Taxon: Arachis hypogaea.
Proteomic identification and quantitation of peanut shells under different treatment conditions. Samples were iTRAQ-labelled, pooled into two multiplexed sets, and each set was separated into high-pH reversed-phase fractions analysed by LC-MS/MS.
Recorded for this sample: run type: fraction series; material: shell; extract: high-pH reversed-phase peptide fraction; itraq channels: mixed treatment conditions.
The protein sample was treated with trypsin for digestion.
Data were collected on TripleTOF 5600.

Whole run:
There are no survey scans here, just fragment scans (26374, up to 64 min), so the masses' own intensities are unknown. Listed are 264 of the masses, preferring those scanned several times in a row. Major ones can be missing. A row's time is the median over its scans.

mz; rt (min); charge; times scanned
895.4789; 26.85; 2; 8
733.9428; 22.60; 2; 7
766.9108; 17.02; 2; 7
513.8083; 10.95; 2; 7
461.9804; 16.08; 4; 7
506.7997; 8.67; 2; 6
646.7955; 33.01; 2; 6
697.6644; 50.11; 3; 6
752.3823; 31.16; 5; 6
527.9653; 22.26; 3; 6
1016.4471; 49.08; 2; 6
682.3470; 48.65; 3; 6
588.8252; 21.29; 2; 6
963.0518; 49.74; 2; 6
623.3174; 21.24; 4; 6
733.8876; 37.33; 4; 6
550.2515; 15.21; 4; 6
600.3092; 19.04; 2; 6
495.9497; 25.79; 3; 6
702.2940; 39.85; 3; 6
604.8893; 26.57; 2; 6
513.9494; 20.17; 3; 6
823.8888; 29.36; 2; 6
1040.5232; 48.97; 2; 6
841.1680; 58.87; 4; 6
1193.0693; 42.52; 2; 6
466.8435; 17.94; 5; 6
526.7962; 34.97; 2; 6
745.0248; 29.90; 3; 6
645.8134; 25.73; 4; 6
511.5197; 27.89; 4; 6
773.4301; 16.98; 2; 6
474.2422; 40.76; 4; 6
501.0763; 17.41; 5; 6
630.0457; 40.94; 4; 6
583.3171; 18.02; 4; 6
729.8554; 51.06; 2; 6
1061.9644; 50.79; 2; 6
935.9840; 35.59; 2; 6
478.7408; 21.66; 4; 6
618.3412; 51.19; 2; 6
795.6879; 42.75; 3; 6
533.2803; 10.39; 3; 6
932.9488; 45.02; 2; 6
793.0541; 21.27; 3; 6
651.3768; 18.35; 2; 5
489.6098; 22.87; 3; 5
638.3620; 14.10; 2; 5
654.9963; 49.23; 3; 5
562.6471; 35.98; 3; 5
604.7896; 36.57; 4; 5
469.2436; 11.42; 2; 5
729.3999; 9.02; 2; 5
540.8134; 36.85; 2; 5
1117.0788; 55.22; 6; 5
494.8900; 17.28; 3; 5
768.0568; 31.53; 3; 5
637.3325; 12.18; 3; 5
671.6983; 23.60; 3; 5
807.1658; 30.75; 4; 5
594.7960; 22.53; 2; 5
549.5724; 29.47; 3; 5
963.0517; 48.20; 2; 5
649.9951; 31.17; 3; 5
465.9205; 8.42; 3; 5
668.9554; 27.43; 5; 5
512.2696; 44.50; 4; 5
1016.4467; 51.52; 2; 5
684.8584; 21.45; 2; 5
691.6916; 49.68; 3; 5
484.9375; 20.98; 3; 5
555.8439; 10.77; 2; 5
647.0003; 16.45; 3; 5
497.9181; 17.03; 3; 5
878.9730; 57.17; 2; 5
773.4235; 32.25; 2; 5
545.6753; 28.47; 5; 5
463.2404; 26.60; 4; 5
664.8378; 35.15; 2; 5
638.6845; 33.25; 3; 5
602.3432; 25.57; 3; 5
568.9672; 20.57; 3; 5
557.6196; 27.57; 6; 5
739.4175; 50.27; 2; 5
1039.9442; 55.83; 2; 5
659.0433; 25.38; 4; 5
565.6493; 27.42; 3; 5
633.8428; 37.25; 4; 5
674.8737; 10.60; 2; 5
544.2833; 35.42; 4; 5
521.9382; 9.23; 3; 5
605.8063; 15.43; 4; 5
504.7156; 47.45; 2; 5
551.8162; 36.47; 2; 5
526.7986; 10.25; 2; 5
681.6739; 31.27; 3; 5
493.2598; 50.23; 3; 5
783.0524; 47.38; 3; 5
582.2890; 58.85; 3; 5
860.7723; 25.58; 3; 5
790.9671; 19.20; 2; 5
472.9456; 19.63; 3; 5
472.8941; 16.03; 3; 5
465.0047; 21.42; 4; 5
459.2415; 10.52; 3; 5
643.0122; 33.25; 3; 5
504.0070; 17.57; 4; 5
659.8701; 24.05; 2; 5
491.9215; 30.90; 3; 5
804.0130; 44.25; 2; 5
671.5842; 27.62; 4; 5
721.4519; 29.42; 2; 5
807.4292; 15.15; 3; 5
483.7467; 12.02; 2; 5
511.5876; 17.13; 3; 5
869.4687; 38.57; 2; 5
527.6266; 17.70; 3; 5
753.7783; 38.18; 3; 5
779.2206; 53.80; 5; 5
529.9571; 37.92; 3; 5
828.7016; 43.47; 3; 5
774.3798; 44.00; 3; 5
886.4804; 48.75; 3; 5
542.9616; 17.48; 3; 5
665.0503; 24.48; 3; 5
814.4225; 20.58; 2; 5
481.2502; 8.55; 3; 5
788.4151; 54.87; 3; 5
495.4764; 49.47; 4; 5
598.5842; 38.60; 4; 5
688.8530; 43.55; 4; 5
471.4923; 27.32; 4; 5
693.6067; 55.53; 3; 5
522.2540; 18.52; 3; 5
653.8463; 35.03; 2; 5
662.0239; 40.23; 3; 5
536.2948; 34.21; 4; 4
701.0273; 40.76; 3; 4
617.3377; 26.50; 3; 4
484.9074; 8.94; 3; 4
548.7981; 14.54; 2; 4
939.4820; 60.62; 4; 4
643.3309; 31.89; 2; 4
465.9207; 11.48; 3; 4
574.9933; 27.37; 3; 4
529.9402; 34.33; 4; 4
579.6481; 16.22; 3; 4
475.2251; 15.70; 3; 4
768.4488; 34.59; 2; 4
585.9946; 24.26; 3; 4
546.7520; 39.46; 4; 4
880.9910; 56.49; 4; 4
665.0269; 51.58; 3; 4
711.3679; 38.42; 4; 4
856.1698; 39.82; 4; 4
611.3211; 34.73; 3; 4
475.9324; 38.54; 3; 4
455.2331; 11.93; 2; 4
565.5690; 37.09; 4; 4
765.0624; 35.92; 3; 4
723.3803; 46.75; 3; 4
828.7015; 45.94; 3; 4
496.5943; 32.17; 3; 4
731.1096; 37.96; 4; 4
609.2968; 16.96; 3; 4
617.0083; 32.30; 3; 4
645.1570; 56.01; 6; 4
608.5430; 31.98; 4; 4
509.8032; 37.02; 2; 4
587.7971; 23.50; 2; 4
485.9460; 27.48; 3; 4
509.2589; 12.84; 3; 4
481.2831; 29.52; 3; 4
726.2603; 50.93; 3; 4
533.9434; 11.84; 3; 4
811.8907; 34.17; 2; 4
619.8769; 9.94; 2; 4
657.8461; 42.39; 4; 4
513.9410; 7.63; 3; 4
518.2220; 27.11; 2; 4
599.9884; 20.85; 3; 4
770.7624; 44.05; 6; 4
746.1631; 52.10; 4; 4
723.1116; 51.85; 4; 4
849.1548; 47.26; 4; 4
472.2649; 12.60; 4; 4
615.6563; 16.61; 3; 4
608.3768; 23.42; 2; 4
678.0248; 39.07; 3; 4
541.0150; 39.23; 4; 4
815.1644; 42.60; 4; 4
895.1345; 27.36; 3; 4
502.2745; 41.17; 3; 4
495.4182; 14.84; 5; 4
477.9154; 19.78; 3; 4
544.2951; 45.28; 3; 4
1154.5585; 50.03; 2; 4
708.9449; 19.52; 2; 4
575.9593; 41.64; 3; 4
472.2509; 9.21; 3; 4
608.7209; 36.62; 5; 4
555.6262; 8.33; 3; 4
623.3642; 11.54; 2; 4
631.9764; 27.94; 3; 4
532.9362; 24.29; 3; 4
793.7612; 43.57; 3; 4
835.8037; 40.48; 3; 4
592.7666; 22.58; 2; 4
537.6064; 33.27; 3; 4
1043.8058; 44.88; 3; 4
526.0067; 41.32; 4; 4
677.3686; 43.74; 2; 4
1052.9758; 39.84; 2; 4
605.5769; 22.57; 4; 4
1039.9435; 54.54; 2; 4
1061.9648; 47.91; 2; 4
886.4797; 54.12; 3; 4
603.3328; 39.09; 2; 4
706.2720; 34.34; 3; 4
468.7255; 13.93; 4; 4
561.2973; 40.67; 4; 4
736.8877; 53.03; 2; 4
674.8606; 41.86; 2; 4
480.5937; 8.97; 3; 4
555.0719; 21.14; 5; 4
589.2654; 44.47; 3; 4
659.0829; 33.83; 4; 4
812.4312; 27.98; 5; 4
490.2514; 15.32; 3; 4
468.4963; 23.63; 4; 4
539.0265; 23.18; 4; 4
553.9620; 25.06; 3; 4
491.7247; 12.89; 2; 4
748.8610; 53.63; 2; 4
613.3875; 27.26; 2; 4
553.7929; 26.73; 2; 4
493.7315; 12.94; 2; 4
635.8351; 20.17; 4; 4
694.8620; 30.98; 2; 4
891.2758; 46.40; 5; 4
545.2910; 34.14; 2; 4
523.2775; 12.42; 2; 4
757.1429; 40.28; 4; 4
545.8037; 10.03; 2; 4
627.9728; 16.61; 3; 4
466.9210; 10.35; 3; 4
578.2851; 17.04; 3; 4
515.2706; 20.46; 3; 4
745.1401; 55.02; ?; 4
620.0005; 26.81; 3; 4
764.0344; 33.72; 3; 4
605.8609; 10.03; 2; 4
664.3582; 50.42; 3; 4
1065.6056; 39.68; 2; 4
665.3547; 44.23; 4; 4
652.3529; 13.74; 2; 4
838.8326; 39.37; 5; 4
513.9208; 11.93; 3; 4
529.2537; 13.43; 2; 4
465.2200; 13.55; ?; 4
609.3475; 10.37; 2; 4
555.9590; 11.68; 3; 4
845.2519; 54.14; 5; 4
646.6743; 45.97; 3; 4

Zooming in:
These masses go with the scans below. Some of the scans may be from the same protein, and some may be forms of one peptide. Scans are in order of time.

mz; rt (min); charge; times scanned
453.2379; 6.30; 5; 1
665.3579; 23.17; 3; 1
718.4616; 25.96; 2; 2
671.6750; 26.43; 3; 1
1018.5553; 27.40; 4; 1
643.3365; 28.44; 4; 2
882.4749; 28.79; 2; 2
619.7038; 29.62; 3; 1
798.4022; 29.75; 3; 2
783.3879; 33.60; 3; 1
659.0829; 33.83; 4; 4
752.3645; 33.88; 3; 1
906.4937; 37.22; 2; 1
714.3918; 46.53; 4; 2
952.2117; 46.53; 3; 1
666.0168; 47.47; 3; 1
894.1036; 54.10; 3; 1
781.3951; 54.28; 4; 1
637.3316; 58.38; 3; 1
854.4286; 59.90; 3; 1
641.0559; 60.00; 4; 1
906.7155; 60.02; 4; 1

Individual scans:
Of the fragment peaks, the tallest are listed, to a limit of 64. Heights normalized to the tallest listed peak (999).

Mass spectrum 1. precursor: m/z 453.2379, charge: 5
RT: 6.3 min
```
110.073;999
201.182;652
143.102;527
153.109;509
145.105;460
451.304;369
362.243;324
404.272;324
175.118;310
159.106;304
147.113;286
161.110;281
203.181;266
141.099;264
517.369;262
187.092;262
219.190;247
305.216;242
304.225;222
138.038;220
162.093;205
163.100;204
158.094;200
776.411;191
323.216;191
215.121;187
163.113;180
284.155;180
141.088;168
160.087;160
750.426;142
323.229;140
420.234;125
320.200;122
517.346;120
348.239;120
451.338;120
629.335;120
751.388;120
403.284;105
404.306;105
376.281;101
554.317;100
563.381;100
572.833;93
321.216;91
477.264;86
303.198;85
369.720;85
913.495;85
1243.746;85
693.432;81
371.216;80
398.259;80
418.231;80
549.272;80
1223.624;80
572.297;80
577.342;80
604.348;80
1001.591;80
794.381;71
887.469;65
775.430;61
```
Annotation: none made
Suggested sequence: no confident match

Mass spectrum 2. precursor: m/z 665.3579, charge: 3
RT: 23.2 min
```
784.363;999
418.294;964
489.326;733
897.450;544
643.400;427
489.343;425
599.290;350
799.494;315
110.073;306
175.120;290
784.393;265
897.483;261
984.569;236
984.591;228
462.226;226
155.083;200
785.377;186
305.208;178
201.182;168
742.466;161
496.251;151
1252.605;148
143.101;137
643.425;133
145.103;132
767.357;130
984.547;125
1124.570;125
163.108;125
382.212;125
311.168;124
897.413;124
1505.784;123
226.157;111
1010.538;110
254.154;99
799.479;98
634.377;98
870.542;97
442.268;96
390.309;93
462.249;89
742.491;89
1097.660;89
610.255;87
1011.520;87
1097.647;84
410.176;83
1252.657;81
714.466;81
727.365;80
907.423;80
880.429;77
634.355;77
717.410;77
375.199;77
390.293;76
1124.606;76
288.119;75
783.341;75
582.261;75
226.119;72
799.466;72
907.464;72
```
Annotation: 175.120 y1 +R | 375.199 y3 +AE | 462.226 y4 +S | 599.290 y5 +H | 784.363 y7 +GQ | 897.450 y8 +L | 1010.538 y9 +L | 1124.570 y10 +N | 1252.657 y12 +GA | 1505.784 y15 +PGV | 418.294 b1 +[iTRAQ8plex]-I | 489.326 b2 +A | 643.400 b4 +PG | 742.466 b5 +V | 799.494 b6 +G | 870.542 b7 +A | 984.569 b8 +N | 1097.660 b9 +L | 582.261 y5-17 | 767.357 y7-17 | 880.429 y8-17 | 390.309 a1 | 226.119 internal APG | 288.119 internal SAE | 311.168 internal PGVG | 410.176 internal GQHS | 496.251 internal PGVGAN | 110.073 immonium H
Suggested sequence: [iTRAQ8plex]-IAPGVGANLLGQHSAER
Probability: 99%
Competing matches: none
Protein: RRM domain-containing protein (Ahy_A09g045031, A0A445BLD0)

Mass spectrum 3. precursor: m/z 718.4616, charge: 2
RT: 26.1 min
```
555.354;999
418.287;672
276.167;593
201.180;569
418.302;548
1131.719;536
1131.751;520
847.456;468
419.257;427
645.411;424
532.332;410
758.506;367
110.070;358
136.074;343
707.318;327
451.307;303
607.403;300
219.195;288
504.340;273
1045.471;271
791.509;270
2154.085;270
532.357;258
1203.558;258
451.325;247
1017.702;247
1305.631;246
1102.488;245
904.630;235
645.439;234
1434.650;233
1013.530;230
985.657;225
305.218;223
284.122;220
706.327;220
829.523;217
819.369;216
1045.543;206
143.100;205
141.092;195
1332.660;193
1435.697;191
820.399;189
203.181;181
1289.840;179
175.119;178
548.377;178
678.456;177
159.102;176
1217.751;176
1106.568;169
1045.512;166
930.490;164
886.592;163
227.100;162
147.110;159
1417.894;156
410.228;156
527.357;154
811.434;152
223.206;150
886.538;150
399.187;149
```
Annotation: 451.325 y1 +K[iTRAQ8plex] | 607.403 y3 +GV | 678.456 y4 +A | 904.630 y6 +IL | 1017.702 y7 +L | 419.257 b1 +[iTRAQ8plex]-N | 532.332 b2 +L | 645.411 b3 +I | 758.506 b4 +L | 504.340 a2
Suggested sequence: [iTRAQ8plex]-NLILAGVK[iTRAQ8plex]
Probability: 95%
Competing matches: none
Protein: E1 ubiquitin-activating enzyme (Ahy_A07g032472, A0A445C6Y4)

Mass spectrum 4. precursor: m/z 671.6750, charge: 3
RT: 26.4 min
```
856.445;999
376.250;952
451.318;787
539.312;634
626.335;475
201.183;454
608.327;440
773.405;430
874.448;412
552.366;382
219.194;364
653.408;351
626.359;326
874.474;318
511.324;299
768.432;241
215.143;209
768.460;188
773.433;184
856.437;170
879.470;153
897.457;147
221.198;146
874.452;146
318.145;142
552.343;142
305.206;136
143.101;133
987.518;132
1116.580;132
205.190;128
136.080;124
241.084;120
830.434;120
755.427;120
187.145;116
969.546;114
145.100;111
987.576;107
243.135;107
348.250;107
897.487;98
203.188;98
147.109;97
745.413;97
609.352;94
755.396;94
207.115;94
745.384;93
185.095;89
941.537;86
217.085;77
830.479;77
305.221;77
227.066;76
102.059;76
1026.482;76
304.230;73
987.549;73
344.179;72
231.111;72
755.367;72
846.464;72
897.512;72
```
Annotation: 451.318 y1 +K[iTRAQ8plex] | 552.366 y2 +T | 653.408 y3 +T | 768.432 y4 +D | 897.487 y5 +E | 376.250 b1 +[iTRAQ8plex]-A | 539.312 b2 +Y | 626.335 b3 +S | 773.405 b4 +F | 874.452 b5 +T | 987.549 b6 +L | 1116.580 b7 +E | 879.470 y5-18 | 608.327 b3-18 | 755.396 b4-18 | 856.445 b5-18 | 969.546 b6-18 | 348.250 a1 | 511.324 a2 | 745.413 a4 | 846.464 a5 | 344.179 internal TLE
Suggested sequence: [iTRAQ8plex]-AYSFTLEEDTTK[iTRAQ8plex]
Probability: 99%
Competing matches: none
Protein: E1 ubiquitin-activating enzyme (Ahy_A07g032472, A0A445C6Y4)

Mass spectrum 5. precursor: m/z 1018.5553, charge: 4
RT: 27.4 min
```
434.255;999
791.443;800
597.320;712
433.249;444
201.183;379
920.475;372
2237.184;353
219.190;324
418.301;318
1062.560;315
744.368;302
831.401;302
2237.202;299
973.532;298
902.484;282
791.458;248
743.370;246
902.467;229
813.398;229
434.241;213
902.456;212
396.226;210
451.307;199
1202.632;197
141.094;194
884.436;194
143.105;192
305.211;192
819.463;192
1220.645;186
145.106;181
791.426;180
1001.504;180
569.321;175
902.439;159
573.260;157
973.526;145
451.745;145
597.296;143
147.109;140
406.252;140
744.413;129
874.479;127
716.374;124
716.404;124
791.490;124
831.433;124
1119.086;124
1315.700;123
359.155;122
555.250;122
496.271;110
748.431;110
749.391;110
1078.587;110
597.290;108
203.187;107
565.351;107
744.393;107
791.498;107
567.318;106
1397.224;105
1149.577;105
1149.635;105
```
Annotation: 565.351 y2 +NK[iTRAQ8plex] | 791.458 y4 +PE | 396.226 y4^2 | 496.271 y6^2 +AE | 1078.587 y7 +S | 418.301 b1 +[iTRAQ8plex]-L | 819.463 b5 | 1062.560 b8 +TAA | 1220.645 b10 +AS | 2237.202 b16 | 451.745 y5-18^2 | 902.484 b6-18 | 973.526 b7-18 | 1202.632 b10-18 | 1315.700 b11-18 | 359.155 internal ASAE | 305.211 intact tag
Suggested sequence: [iTRAQ8plex]-LSENATAAASIEVENK[iTRAQ8plex]PSETSAIASAEPENK[iTRAQ8plex]
Probability: 90%
Competing matches: none
Protein: HMA domain-containing protein (Ahy_B02g059710, A0A445AH09)

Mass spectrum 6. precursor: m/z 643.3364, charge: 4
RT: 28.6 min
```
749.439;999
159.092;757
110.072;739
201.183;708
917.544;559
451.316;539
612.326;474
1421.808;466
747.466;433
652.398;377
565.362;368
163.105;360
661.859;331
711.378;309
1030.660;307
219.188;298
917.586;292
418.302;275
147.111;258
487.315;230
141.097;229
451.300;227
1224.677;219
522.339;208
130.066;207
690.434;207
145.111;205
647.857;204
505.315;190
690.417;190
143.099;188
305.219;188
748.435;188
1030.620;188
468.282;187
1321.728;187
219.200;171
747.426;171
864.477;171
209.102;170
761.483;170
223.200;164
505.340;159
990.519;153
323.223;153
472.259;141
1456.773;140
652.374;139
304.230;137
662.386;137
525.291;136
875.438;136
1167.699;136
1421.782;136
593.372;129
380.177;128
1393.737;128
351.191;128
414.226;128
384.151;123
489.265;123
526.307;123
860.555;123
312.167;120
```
Annotation: 451.316 y1 +K[iTRAQ8plex] | 565.362 y2 +N | 652.398 y3 +S | 749.439 y4 +P | 864.477 y5 +D | 468.282 b1 +[iTRAQ8plex]-Y | 525.291 b2 +G | 612.326 b8^2 | 661.859 b9^2 +V | 1421.782 b10 +V | 159.092 immonium W
Suggested sequence: [iTRAQ8plex]-YGPNRPYAVVWVDPSNK[iTRAQ8plex]
Probability: 99%
Competing matches: none
Protein: C2 domain-containing protein (Ahy_A05g021939, A0A445CZ41)

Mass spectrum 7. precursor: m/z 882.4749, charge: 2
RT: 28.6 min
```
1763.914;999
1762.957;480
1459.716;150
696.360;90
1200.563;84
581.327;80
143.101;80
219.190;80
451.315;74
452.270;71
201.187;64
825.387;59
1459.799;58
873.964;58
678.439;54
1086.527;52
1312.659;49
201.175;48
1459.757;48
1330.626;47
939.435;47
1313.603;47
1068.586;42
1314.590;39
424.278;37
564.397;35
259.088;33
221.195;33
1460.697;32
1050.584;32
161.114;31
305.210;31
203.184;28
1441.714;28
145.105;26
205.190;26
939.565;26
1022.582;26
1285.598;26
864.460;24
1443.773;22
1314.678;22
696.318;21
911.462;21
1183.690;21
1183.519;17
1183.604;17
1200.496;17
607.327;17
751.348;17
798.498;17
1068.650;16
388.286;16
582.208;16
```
Annotation: 451.315 y1 +K[iTRAQ8plex] | 564.397 y2 +L | 678.439 y3 +N | 939.565 y5 +NF | 1068.586 y6 +E | 1183.604 y7 +D | 1312.659 y8 +E | 452.270 b1 +[iTRAQ8plex]-F | 581.327 b2 +E | 696.360 b3 +D | 825.387 b4 +E | 939.435 b5 +N | 1200.563 b7 +FN | 1313.603 b8 +L | 1050.584 y6-18 | 1183.519 b7-17 | 424.278 a1 | 873.964 p-17^2 | 305.210 intact tag
Suggested sequence: [iTRAQ8plex]-FEDENFNLK[iTRAQ8plex]
Probability: 99%
Competing matches: none
Protein: Peptidyl-prolyl cis-trans isomerase (Ahy_A09g045088, A0A445BLI6)

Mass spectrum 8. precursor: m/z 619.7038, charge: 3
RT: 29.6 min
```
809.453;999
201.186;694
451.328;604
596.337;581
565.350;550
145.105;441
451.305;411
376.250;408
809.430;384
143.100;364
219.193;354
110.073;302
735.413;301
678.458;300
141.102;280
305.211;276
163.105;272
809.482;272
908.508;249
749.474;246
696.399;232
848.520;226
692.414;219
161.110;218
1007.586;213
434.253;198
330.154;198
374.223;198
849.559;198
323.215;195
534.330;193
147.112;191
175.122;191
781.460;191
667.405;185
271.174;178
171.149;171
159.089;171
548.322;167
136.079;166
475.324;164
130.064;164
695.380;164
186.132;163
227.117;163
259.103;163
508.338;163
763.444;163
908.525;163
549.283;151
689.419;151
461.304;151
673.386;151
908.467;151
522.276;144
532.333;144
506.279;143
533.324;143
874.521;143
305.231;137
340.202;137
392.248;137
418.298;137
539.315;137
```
Annotation: 678.458 y3 +INK[iTRAQ8plex] | 749.474 y4 +A | 376.250 b1 +[iTRAQ8plex]-A | 539.315 b2 +Y | 596.337 b3 +G | 809.453 b5 +VN | 908.508 b6 +V | 1007.586 b7 +V
Suggested sequence: [iTRAQ8plex]-AYGVNVVVAINK[iTRAQ8plex] isolated at M+2
Probability: 98%
Competing matches: none
Protein: Formate--tetrahydrofolate ligase (Ahy_A09g041768, A0A445BDW2)

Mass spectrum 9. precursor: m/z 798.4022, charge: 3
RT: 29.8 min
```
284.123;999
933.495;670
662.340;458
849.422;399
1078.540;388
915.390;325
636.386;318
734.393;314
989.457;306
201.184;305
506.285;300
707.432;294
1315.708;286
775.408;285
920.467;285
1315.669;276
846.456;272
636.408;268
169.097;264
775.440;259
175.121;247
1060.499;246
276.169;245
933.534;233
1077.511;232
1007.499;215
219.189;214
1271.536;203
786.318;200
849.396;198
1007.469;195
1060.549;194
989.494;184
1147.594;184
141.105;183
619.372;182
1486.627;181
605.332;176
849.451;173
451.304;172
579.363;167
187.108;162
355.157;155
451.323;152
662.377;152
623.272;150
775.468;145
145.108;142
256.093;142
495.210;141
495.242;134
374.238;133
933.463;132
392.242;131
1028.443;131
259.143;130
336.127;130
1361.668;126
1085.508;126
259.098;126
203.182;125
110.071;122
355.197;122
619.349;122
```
Annotation: 175.121 y1 +R | 276.169 y2 +T | 605.332 y5 +SLE | 662.340 y6 +G | 775.440 y7 +I | 846.456 y8 +A | 933.495 y9 +S | 1147.594 y11 +DV | 1315.669 y13 +PA | 392.242 b1 +[iTRAQ8plex]-S | 506.285 b2 +N | 619.372 b3 +L | 734.393 b4 +D | 849.422 b5 +D | 920.467 b6 +A | 1007.499 b7 +S | 1078.540 b8 +A | 1361.668 b11 +PAD | 259.143 y2-17 | 989.494 b7-18 | 284.123 internal PAD
Suggested sequence: [iTRAQ8plex]-SNLDDASAPADVSAIGSLETR
Probability: 99%
Competing matches: none
Protein: GBF-interacting protein 1 N-terminal domain-containing protein (Ahy_B04g069756, A0A444ZDI8)

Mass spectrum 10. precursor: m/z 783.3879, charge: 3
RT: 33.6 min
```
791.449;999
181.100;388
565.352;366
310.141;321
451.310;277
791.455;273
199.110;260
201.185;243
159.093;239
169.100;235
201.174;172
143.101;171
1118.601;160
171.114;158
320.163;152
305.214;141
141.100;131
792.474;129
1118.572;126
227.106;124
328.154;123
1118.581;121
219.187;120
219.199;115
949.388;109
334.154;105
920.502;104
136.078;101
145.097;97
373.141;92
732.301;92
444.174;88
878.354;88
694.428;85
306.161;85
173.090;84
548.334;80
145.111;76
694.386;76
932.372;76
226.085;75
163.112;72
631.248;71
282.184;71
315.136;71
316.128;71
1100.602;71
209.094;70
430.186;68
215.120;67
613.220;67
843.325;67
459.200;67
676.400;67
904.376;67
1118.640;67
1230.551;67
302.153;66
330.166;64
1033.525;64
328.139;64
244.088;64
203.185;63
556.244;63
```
Annotation: 451.310 y1 +K[iTRAQ8plex] | 565.352 y2 +N | 694.386 y3 +E | 791.455 y4 +P | 920.502 y5 +E | 1118.601 y7 +PT | 173.090 b2 +TA | 320.163 b3 +F | 878.354 b7 | 949.388 b8 +A | 1230.551 b11 +PAL | 548.334 y2-17 | 676.400 y3-18 | 1100.602 y7-18 | 302.153 b3-18 | 732.301 b6-17 | 932.372 b8-17 | 145.097 a2 | 159.093 immonium W
Suggested sequence: TAFWENEAPALPTEPENK[iTRAQ8plex]
Probability: 99%
Competing matches: none
Protein: HMA domain-containing protein (Ahy_B02g059710, A0A445AH09)

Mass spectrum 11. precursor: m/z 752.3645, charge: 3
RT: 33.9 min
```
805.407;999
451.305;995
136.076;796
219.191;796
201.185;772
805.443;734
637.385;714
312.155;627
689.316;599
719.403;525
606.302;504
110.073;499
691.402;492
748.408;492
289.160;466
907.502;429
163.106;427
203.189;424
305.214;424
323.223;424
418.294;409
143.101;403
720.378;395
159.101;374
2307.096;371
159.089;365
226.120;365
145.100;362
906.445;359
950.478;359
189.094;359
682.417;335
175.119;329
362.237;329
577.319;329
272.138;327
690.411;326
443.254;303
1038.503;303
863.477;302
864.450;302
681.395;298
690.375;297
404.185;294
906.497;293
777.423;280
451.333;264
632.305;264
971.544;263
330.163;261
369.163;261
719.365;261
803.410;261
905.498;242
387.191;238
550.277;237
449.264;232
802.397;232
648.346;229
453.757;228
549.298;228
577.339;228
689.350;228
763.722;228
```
Annotation: 175.119 y1 +R | 289.160 y2 +N | 404.185 y3 +D | 632.305 y5 +LD | 689.316 y6 +G | 802.397 y7 +L | 362.237 b1 +[iTRAQ8plex]-G | 449.264 b2 +S | 577.319 b3 +Q | 690.411 b4 +L | 805.443 b5 +D | 272.138 y2-17
Suggested sequence: [iTRAQ8plex]-GSQLDPSESTFLGLDDNR
Probability: 99%
Competing matches: none
Protein: Uncharacterized protein (Ahy_A10g049345, A0A445B6X0)

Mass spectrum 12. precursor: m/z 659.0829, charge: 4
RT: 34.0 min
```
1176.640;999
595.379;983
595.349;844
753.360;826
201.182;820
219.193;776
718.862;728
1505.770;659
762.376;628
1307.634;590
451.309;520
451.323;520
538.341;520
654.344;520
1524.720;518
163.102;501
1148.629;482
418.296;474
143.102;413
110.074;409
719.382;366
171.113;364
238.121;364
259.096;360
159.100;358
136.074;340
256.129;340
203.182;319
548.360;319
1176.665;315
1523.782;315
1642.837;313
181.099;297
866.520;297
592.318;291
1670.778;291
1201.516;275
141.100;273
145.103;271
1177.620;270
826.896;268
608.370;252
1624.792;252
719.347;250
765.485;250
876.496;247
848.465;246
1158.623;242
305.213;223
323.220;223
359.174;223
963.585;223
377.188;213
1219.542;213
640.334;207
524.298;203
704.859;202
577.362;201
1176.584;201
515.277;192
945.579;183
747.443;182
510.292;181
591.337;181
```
Annotation: 451.323 y1 +K[iTRAQ8plex] | 538.341 y2 +S | 595.379 y3 +G | 765.485 y5 +GL | 866.520 y6 +T | 963.585 y7 +P | 608.370 b2 +[iTRAQ8plex]-FR | 524.298 b7^2 | 1176.640 b8 +E | 654.344 b9^2 +M | 718.862 b10^2 +E | 762.376 b11^2 +S | 577.362 y3-18 | 945.579 y7-18 | 1158.623 b8-18 | 753.360 b11-18^2 | 826.896 b12-18^2 | 238.121 internal PSA-18 | 256.129 internal PSA | 305.213 intact tag
Suggested sequence: [iTRAQ8plex]-FRPPSASEMESFPTGLGSK[iTRAQ8plex]
Probability: 99%
Competing matches: none
Protein: Zinc finger CCCH domain-containing protein (Ahy_B09g099446, A0A444XUN6)

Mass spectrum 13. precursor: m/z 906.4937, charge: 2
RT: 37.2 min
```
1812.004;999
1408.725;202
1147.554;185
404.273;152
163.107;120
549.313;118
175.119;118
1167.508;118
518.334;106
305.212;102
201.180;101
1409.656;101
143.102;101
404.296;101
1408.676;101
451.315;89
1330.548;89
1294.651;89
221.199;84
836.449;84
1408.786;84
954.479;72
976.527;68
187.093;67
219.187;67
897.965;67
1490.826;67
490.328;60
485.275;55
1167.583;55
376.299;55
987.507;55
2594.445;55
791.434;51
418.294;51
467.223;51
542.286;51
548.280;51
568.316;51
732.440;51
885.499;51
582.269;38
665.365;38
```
Annotation: 175.119 y1 +R | 549.313 y5 | 791.434 y7 +LE | 976.527 y9 +AN | 1294.651 y12 +FGN | 1408.676 y13 +N | 404.273 b1 +[iTRAQ8plex]-V | 518.334 b2 +N | 836.449 b5 +FGN | 490.328 a2 | 897.965 p-17^2 | 305.212 intact tag
Suggested sequence: [iTRAQ8plex]-VNFGNANLEGAVFR
Probability: 90%
Competing matches: none
Protein: Thylakoid lumenal 17.4 kDa protein (Ahy_A07g034132, A0A445CB18)

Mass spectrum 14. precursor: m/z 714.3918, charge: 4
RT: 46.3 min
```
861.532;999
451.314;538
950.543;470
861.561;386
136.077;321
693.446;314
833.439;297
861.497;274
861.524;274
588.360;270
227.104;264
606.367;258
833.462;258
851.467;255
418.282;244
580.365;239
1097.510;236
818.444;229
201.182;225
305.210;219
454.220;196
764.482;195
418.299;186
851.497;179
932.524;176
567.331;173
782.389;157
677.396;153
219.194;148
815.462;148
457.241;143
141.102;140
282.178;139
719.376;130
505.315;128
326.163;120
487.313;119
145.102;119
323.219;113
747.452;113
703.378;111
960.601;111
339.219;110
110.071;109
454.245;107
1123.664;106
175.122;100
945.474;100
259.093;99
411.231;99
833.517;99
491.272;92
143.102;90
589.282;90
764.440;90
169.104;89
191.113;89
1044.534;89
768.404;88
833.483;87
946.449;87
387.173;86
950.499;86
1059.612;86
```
Annotation: 451.314 y1 +K[iTRAQ8plex] | 580.365 y2 +E | 693.446 y3 +L | 764.482 y4 +A | 861.532 y5 +P | 960.601 y6 +V | 1123.664 y7 +Y | 418.299 b1 +[iTRAQ8plex]-L | 606.367 b3 +ST | 764.440 b5 +AS | 851.467 b6 +S | 950.543 b7 +V | 747.452 y4-17 | 487.313 b2-18 | 588.360 b3-18 | 833.462 b6-18 | 932.524 b7-18 | 227.104 internal PE | 282.178 internal PAL | 457.241 internal QLSQ | 136.077 immonium Y | 305.210 intact tag
Suggested sequence: [iTRAQ8plex]-LSTASSVPEVQLSQYVPALEK[iTRAQ8plex]
Probability: 99%
Competing matches: none
Protein: Eukaryotic translation initiation factor 3 subunit A (Ahy_B06g081995, A0A444YMJ1)

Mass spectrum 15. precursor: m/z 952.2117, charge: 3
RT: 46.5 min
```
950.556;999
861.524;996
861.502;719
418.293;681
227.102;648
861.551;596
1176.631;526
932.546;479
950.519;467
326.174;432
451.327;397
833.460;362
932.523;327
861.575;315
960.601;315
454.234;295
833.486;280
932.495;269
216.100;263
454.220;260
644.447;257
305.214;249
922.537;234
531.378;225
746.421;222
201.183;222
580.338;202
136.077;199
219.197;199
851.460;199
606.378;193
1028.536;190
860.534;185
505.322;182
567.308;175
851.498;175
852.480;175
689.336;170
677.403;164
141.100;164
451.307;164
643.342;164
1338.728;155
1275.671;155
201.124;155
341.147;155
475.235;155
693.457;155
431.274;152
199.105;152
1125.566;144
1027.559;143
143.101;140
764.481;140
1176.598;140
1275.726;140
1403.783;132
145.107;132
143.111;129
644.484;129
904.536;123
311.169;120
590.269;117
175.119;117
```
Same neutral mass as scan 14, in a different charge state and at about the same time. Shared peaks include scan 14's b1, b3, b7, y3, y4, y5 and y6.
Annotation: 451.327 y1 +K[iTRAQ8plex] | 693.457 y3 +LE | 764.481 y4 +A | 861.524 y5 +P | 431.274 y5^2 | 960.601 y6 +V | 418.293 b1 +[iTRAQ8plex]-L | 505.322 b2 +S | 606.378 b3 +T | 677.403 b4 +A | 950.556 b7 +SSV | 1176.631 b9 +PE | 1275.726 b10 +V | 1403.783 b11 +Q | 746.421 b5-18 | 833.460 b6-18 | 932.546 b7-18 | 326.174 internal VPE | 136.077 immonium Y | 305.214 intact tag
Suggested sequence: [iTRAQ8plex]-LSTASSVPEVQLSQYVPALEK[iTRAQ8plex]
Probability: 99%
Competing matches: none
Protein: Eukaryotic translation initiation factor 3 subunit A (Ahy_B06g081995, A0A444YMJ1)

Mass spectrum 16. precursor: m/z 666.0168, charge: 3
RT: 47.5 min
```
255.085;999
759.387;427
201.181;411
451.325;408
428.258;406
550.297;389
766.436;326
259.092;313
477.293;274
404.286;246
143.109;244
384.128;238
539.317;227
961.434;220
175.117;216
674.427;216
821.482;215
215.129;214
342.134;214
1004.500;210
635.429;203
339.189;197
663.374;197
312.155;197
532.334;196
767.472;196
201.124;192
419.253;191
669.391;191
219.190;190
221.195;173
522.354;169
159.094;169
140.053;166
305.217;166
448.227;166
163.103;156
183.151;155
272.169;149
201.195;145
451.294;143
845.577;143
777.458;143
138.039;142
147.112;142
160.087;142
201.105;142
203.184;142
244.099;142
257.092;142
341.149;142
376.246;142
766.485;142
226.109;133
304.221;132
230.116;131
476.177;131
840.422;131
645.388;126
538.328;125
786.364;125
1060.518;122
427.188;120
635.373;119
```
Annotation: 175.117 y1 +R | 448.227 y3 +WS | 759.387 y6 +PVD | 961.434 y8 +SD | 1060.518 y9 +V | 404.286 b1 +[iTRAQ8plex]-V | 532.334 b2 +Q | 674.427 b4 +AA | 821.482 b5 +F | 159.094 immonium W
Suggested sequence: [iTRAQ8plex]-VQAAFIVSDPVDWSR isolated at M+2
Probability: 99%
Competing matches: none
Protein: Uncharacterized protein (Ahy_B08g094141, A0A444Y886)

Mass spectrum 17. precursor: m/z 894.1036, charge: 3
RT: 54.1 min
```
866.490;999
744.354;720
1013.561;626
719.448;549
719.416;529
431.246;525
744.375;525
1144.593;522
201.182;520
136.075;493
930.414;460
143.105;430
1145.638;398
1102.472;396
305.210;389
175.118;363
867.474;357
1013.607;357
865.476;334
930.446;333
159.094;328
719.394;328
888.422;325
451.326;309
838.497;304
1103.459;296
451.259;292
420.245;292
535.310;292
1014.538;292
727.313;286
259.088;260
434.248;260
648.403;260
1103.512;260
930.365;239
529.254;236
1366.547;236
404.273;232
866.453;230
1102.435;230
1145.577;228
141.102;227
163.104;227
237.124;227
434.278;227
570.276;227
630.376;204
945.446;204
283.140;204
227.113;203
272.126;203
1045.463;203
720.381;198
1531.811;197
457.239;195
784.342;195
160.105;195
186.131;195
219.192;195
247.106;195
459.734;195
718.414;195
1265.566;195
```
Annotation: 175.118 y1 +R | 744.354 y7 | 930.414 y9 +GE | 1045.463 y10 +D | 1102.472 y11 +G | 434.248 b1 +[iTRAQ8plex]-E | 535.310 b2 +T | 719.416 b4 +LA | 866.490 b5 +F | 1013.561 b6 +F | 1144.593 b7 +M | 630.376 b3-18 | 838.497 a5 | 888.422 p-17^3 | 136.075 immonium Y | 305.210 intact tag
Suggested sequence: [iTRAQ8plex]-ETLAFFMVATYGDGEPTDNAAR
Probability: 99%
Competing matches: none
Protein: NADPH--cytochrome P450 reductase (Ahy_A07g033371, A0A445C920)

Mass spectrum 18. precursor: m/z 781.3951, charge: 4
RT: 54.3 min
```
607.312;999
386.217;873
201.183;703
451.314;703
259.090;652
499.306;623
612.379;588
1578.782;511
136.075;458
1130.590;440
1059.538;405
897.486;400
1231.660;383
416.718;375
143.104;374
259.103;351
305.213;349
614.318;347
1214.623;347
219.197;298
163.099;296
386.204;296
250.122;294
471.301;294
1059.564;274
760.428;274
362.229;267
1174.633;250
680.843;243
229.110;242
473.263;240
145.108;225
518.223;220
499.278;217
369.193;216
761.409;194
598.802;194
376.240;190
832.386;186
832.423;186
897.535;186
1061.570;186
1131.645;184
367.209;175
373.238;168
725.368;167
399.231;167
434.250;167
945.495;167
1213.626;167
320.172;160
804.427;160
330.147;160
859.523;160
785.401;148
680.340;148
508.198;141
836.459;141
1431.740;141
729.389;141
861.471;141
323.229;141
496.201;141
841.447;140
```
Annotation: 386.217 y4 | 499.306 y5 +L | 612.379 y6 +L | 1174.633 y11 | 1431.740 y14 +DAA | 362.229 b1 +[iTRAQ8plex]-G | 614.318 b3 +HN[Deamidated] | 832.423 b5 +FA | 416.718 b5^2 | 945.495 b6 +L | 473.263 b6^2 | 1059.564 b7 +N | 1130.590 b8 +A | 1231.660 b9 +T | 725.368 b11^2 +FA | 1578.782 b12 +E | 369.193 y4-17 | 1213.626 b9-18 | 1214.623 b9-17 | 607.312 b9-18^2 | 680.843 b10-18^2 | 471.301 a2 | 804.427 a5 | 136.075 immonium Y | 305.213 intact tag
Suggested sequence: [iTRAQ8plex]-GHN[Deamidated]FALNATFAEIDAANYDGLLLPGGR
Probability: 95%
Competing matches: none
Protein: DJ-1/PfpI domain-containing protein (Ahy_A03g011231, A0A445DQ50)

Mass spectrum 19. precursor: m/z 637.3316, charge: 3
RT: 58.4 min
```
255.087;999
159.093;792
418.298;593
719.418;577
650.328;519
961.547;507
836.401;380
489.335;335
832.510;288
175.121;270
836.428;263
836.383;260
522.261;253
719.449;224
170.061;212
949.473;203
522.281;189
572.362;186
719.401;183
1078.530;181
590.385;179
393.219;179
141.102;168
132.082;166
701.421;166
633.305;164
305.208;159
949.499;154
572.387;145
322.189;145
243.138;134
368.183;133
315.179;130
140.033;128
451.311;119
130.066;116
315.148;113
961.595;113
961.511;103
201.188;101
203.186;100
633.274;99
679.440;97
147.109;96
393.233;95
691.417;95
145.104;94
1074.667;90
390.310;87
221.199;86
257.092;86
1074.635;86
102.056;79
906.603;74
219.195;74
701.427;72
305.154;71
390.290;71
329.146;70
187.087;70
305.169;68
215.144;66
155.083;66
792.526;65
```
Annotation: 175.121 y1 +R | 322.189 y2 +F | 393.219 y3 +A | 522.261 y4 +E | 650.328 y5 +Q | 836.401 y6 +W | 949.499 y7 +L | 1078.530 y8 +E | 418.298 b1 +[iTRAQ8plex]-I | 489.335 b2 +A | 590.385 b3 +T | 719.418 b4 +E | 832.510 b5 +L | 961.547 b6 +E | 1074.635 b7 +L | 633.305 y5-17 | 572.362 b3-18 | 701.421 b4-18 | 315.148 internal WQ | 329.146 internal QEA | 102.056 immonium E | 159.093 immonium W
Suggested sequence: [iTRAQ8plex]-IATELELWQEAFR
Probability: 99%
Competing matches: none
Protein: Eukaryotic translation initiation factor 3 subunit A (Ahy_B06g081995, A0A444YMJ1)

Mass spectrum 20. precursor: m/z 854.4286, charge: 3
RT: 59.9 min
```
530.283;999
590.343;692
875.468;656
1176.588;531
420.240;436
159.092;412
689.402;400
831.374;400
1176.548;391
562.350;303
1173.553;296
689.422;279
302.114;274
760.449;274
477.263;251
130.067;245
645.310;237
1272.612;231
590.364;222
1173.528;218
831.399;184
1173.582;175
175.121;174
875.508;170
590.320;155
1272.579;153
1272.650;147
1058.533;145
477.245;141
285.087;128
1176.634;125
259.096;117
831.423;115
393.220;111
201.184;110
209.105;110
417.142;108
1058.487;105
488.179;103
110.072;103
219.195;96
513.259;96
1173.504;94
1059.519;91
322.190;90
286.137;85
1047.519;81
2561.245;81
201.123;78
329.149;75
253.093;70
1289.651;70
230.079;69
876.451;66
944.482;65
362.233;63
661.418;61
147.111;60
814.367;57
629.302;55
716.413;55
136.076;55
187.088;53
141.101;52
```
Annotation: 175.121 y1 +R | 322.190 y2 +F | 393.220 y3 +A | 530.283 y4 +H | 645.310 y5 +D | 831.399 y6 +W | 944.482 y7 +I | 1058.533 y8 +N | 1173.553 y9 +D | 1272.612 y10 +V | 420.240 b1 +[iTRAQ8plex]-D | 477.263 b2 +G | 590.343 b3 +I | 689.422 b4 +V | 760.449 b5 +A | 875.468 b6 +D | 1176.588 b8 +WD | 1289.651 b9 +I | 513.259 y4-17 | 814.367 y6-17 | 562.350 a3 | 661.418 a4 | 209.105 internal HA | 230.079 internal DN | 253.093 internal DH | 302.114 internal DW | 417.142 internal DWD | 488.179 internal ADWD | 110.072 immonium H | 159.092 immonium W
Suggested sequence: [iTRAQ8plex]-DGIVADWDIVDNIWDHAFR
Probability: 99%
Competing matches: none
Protein: Actin-related protein 4 (Ahy_B09g095325, A0A444XDK0)

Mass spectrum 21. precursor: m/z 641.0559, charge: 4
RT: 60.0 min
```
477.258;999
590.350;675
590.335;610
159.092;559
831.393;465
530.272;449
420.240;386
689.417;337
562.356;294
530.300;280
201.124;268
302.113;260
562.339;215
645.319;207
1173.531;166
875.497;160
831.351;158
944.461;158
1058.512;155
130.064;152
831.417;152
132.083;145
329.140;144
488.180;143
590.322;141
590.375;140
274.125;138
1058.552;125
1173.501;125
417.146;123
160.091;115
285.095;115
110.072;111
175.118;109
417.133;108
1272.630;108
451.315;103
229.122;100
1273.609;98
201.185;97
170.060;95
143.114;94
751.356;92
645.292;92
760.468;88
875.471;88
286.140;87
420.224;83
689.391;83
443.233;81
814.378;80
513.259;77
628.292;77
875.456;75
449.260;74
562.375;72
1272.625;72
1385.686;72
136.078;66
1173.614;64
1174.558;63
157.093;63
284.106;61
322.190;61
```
Same neutral mass as scan 20, at another charge and at about the same time. Recurring here: that scan's y1, y2, y5, y6, y7, y8, y9 and y10.
Annotation: 175.118 y1 +R | 322.190 y2 +F | 645.319 y5 +DHA | 831.393 y6 +W | 944.461 y7 +I | 1058.512 y8 +N | 1173.531 y9 +D | 1272.625 y10 +V | 1385.686 y11 +I | 420.240 b1 +[iTRAQ8plex]-D | 477.258 b2 +G | 590.350 b3 +I | 689.417 b4 +V | 875.471 b6 +AD | 513.259 y4-17 | 628.292 y5-17 | 814.378 y6-17 | 449.260 a2 | 562.356 a3 | 286.140 internal VAD | 302.113 internal DW | 488.180 internal ADWD | 110.072 immonium H | 159.092 immonium W
Suggested sequence: [iTRAQ8plex]-DGIVADWDIVDNIWDHAFR
Probability: 99%
Competing matches: none
Protein: Actin-related protein 4 (Ahy_B09g095325, A0A444XDK0)

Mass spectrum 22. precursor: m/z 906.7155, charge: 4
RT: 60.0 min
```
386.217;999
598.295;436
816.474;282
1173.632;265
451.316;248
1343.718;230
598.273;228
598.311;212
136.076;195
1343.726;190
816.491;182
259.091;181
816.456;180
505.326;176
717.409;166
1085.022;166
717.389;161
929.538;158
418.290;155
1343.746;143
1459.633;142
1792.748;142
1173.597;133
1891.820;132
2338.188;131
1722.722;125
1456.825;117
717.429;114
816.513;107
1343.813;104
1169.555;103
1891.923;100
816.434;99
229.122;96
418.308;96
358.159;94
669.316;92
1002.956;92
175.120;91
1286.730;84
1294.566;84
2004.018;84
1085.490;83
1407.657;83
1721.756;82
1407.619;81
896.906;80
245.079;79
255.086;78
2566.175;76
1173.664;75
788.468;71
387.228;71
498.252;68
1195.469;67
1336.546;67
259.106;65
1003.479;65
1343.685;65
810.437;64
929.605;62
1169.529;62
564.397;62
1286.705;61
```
Annotation: 175.120 y1 +R | 386.217 y3 +PN | 598.295 y5 +PD | 1459.633 y13 | 1721.756 y15 +FD | 896.906 y16^2 +A | 598.273 y16^3 | 1891.820 y17 +V | 1002.956 y18^2 +I | 1169.555 y21^2 +GIY | 2566.175 y23 +DL | 418.290 b1 +[iTRAQ8plex]-L | 505.326 b2 +S | 717.409 b4 +PD | 816.474 b5 +V | 1173.632 b8 +IED | 1286.705 b9 +L | 1343.726 b10 +G | 1456.825 b11 +I | 358.159 internal IED | 136.076 immonium Y
Suggested sequence: [iTRAQ8plex]-LSPDVIEDLGIYIVAFDRPGYGESDPDPNR
Probability: 99%
Competing matches: none
Protein: AB hydrolase-1 domain-containing protein (Ahy_A02g005613, A0A445E760)

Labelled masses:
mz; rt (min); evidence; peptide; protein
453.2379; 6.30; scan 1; unknown; -
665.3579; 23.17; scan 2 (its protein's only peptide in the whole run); [iTRAQ8plex]-IAPGVGANLLGQHSAER; RRM domain-containing protein (A0A445BLD0) (rests on one peptide)
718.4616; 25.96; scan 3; [iTRAQ8plex]-NLILAGVK[iTRAQ8plex]; E1 ubiquitin-activating enzyme (A0A445C6Y4)
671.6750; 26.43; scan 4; [iTRAQ8plex]-AYSFTLEEDTTK[iTRAQ8plex]; E1 ubiquitin-activating enzyme (A0A445C6Y4)
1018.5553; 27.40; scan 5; [iTRAQ8plex]-LSENATAAASIEVENK[iTRAQ8plex]PSETSAIASAEPENK[iTRAQ8plex]; HMA domain-containing protein (A0A445AH09)
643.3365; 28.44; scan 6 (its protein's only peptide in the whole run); [iTRAQ8plex]-YGPNRPYAVVWVDPSNK[iTRAQ8plex]; C2 domain-containing protein (A0A445CZ41) (rests on one peptide)
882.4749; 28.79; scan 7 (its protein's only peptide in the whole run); [iTRAQ8plex]-FEDENFNLK[iTRAQ8plex]; Peptidyl-prolyl cis-trans isomerase (A0A445BLI6) (rests on one peptide)
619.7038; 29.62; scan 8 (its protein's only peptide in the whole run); [iTRAQ8plex]-AYGVNVVVAINK[iTRAQ8plex] isolated at M+2; Formate--tetrahydrofolate ligase (A0A445BDW2) (rests on one peptide)
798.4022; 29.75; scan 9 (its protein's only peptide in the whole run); [iTRAQ8plex]-SNLDDASAPADVSAIGSLETR; GBF-interacting protein 1 N-terminal domain-containing protein (A0A444ZDI8) (rests on one peptide)
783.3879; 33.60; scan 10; TAFWENEAPALPTEPENK[iTRAQ8plex]; HMA domain-containing protein (A0A445AH09)
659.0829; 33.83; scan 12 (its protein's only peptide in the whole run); [iTRAQ8plex]-FRPPSASEMESFPTGLGSK[iTRAQ8plex]; Zinc finger CCCH domain-containing protein (A0A444XUN6) (rests on one peptide)
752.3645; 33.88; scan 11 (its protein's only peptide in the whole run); [iTRAQ8plex]-GSQLDPSESTFLGLDDNR; Uncharacterized protein (A0A445B6X0) (rests on one peptide)
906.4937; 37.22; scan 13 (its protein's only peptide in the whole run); [iTRAQ8plex]-VNFGNANLEGAVFR; Thylakoid lumenal 17.4 kDa protein (A0A445CB18) (rests on one peptide)
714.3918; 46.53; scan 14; [iTRAQ8plex]-LSTASSVPEVQLSQYVPALEK[iTRAQ8plex]; Eukaryotic translation initiation factor 3 subunit A (A0A444YMJ1)
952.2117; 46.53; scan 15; [iTRAQ8plex]-LSTASSVPEVQLSQYVPALEK[iTRAQ8plex]; Eukaryotic translation initiation factor 3 subunit A (A0A444YMJ1)
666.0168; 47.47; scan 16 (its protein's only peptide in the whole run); [iTRAQ8plex]-VQAAFIVSDPVDWSR isolated at M+2; Uncharacterized protein (A0A444Y886) (rests on one peptide)
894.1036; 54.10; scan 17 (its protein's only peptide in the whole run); [iTRAQ8plex]-ETLAFFMVATYGDGEPTDNAAR; NADPH--cytochrome P450 reductase (A0A445C920) (rests on one peptide)
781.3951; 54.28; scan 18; [iTRAQ8plex]-GHN[Deamidated]FALNATFAEIDAANYDGLLLPGGR; DJ-1/PfpI domain-containing protein (A0A445DQ50)
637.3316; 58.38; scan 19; [iTRAQ8plex]-IATELELWQEAFR; Eukaryotic translation initiation factor 3 subunit A (A0A444YMJ1)
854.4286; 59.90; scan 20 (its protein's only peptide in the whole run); [iTRAQ8plex]-DGIVADWDIVDNIWDHAFR; Actin-related protein 4 (A0A444XDK0) (rests on one peptide)
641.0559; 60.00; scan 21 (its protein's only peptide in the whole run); [iTRAQ8plex]-DGIVADWDIVDNIWDHAFR; Actin-related protein 4 (A0A444XDK0) (rests on one peptide)
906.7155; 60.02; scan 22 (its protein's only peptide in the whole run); [iTRAQ8plex]-LSPDVIEDLGIYIVAFDRPGYGESDPDPNR; AB hydrolase-1 domain-containing protein (A0A445E760) (rests on one peptide)

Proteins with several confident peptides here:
- Scans 3 and 4: 2 peptides of E1 ubiquitin-activating enzyme (Ahy_A07g032472, A0A445C6Y4). These scans cover residues 219-226 and 403-414 of its 1186 residues.
- Scans 5 and 10: 2 peptides of HMA domain-containing protein (Ahy_B02g059710, A0A445AH09). These scans cover residues 65-113 of its 141 residues.
- Scans 14, 15 and 19: 2 peptides of Eukaryotic translation initiation factor 3 subunit A (Ahy_B06g081995, A0A444YMJ1). These scans cover residues 240-252 and 428-448 of its 961 residues.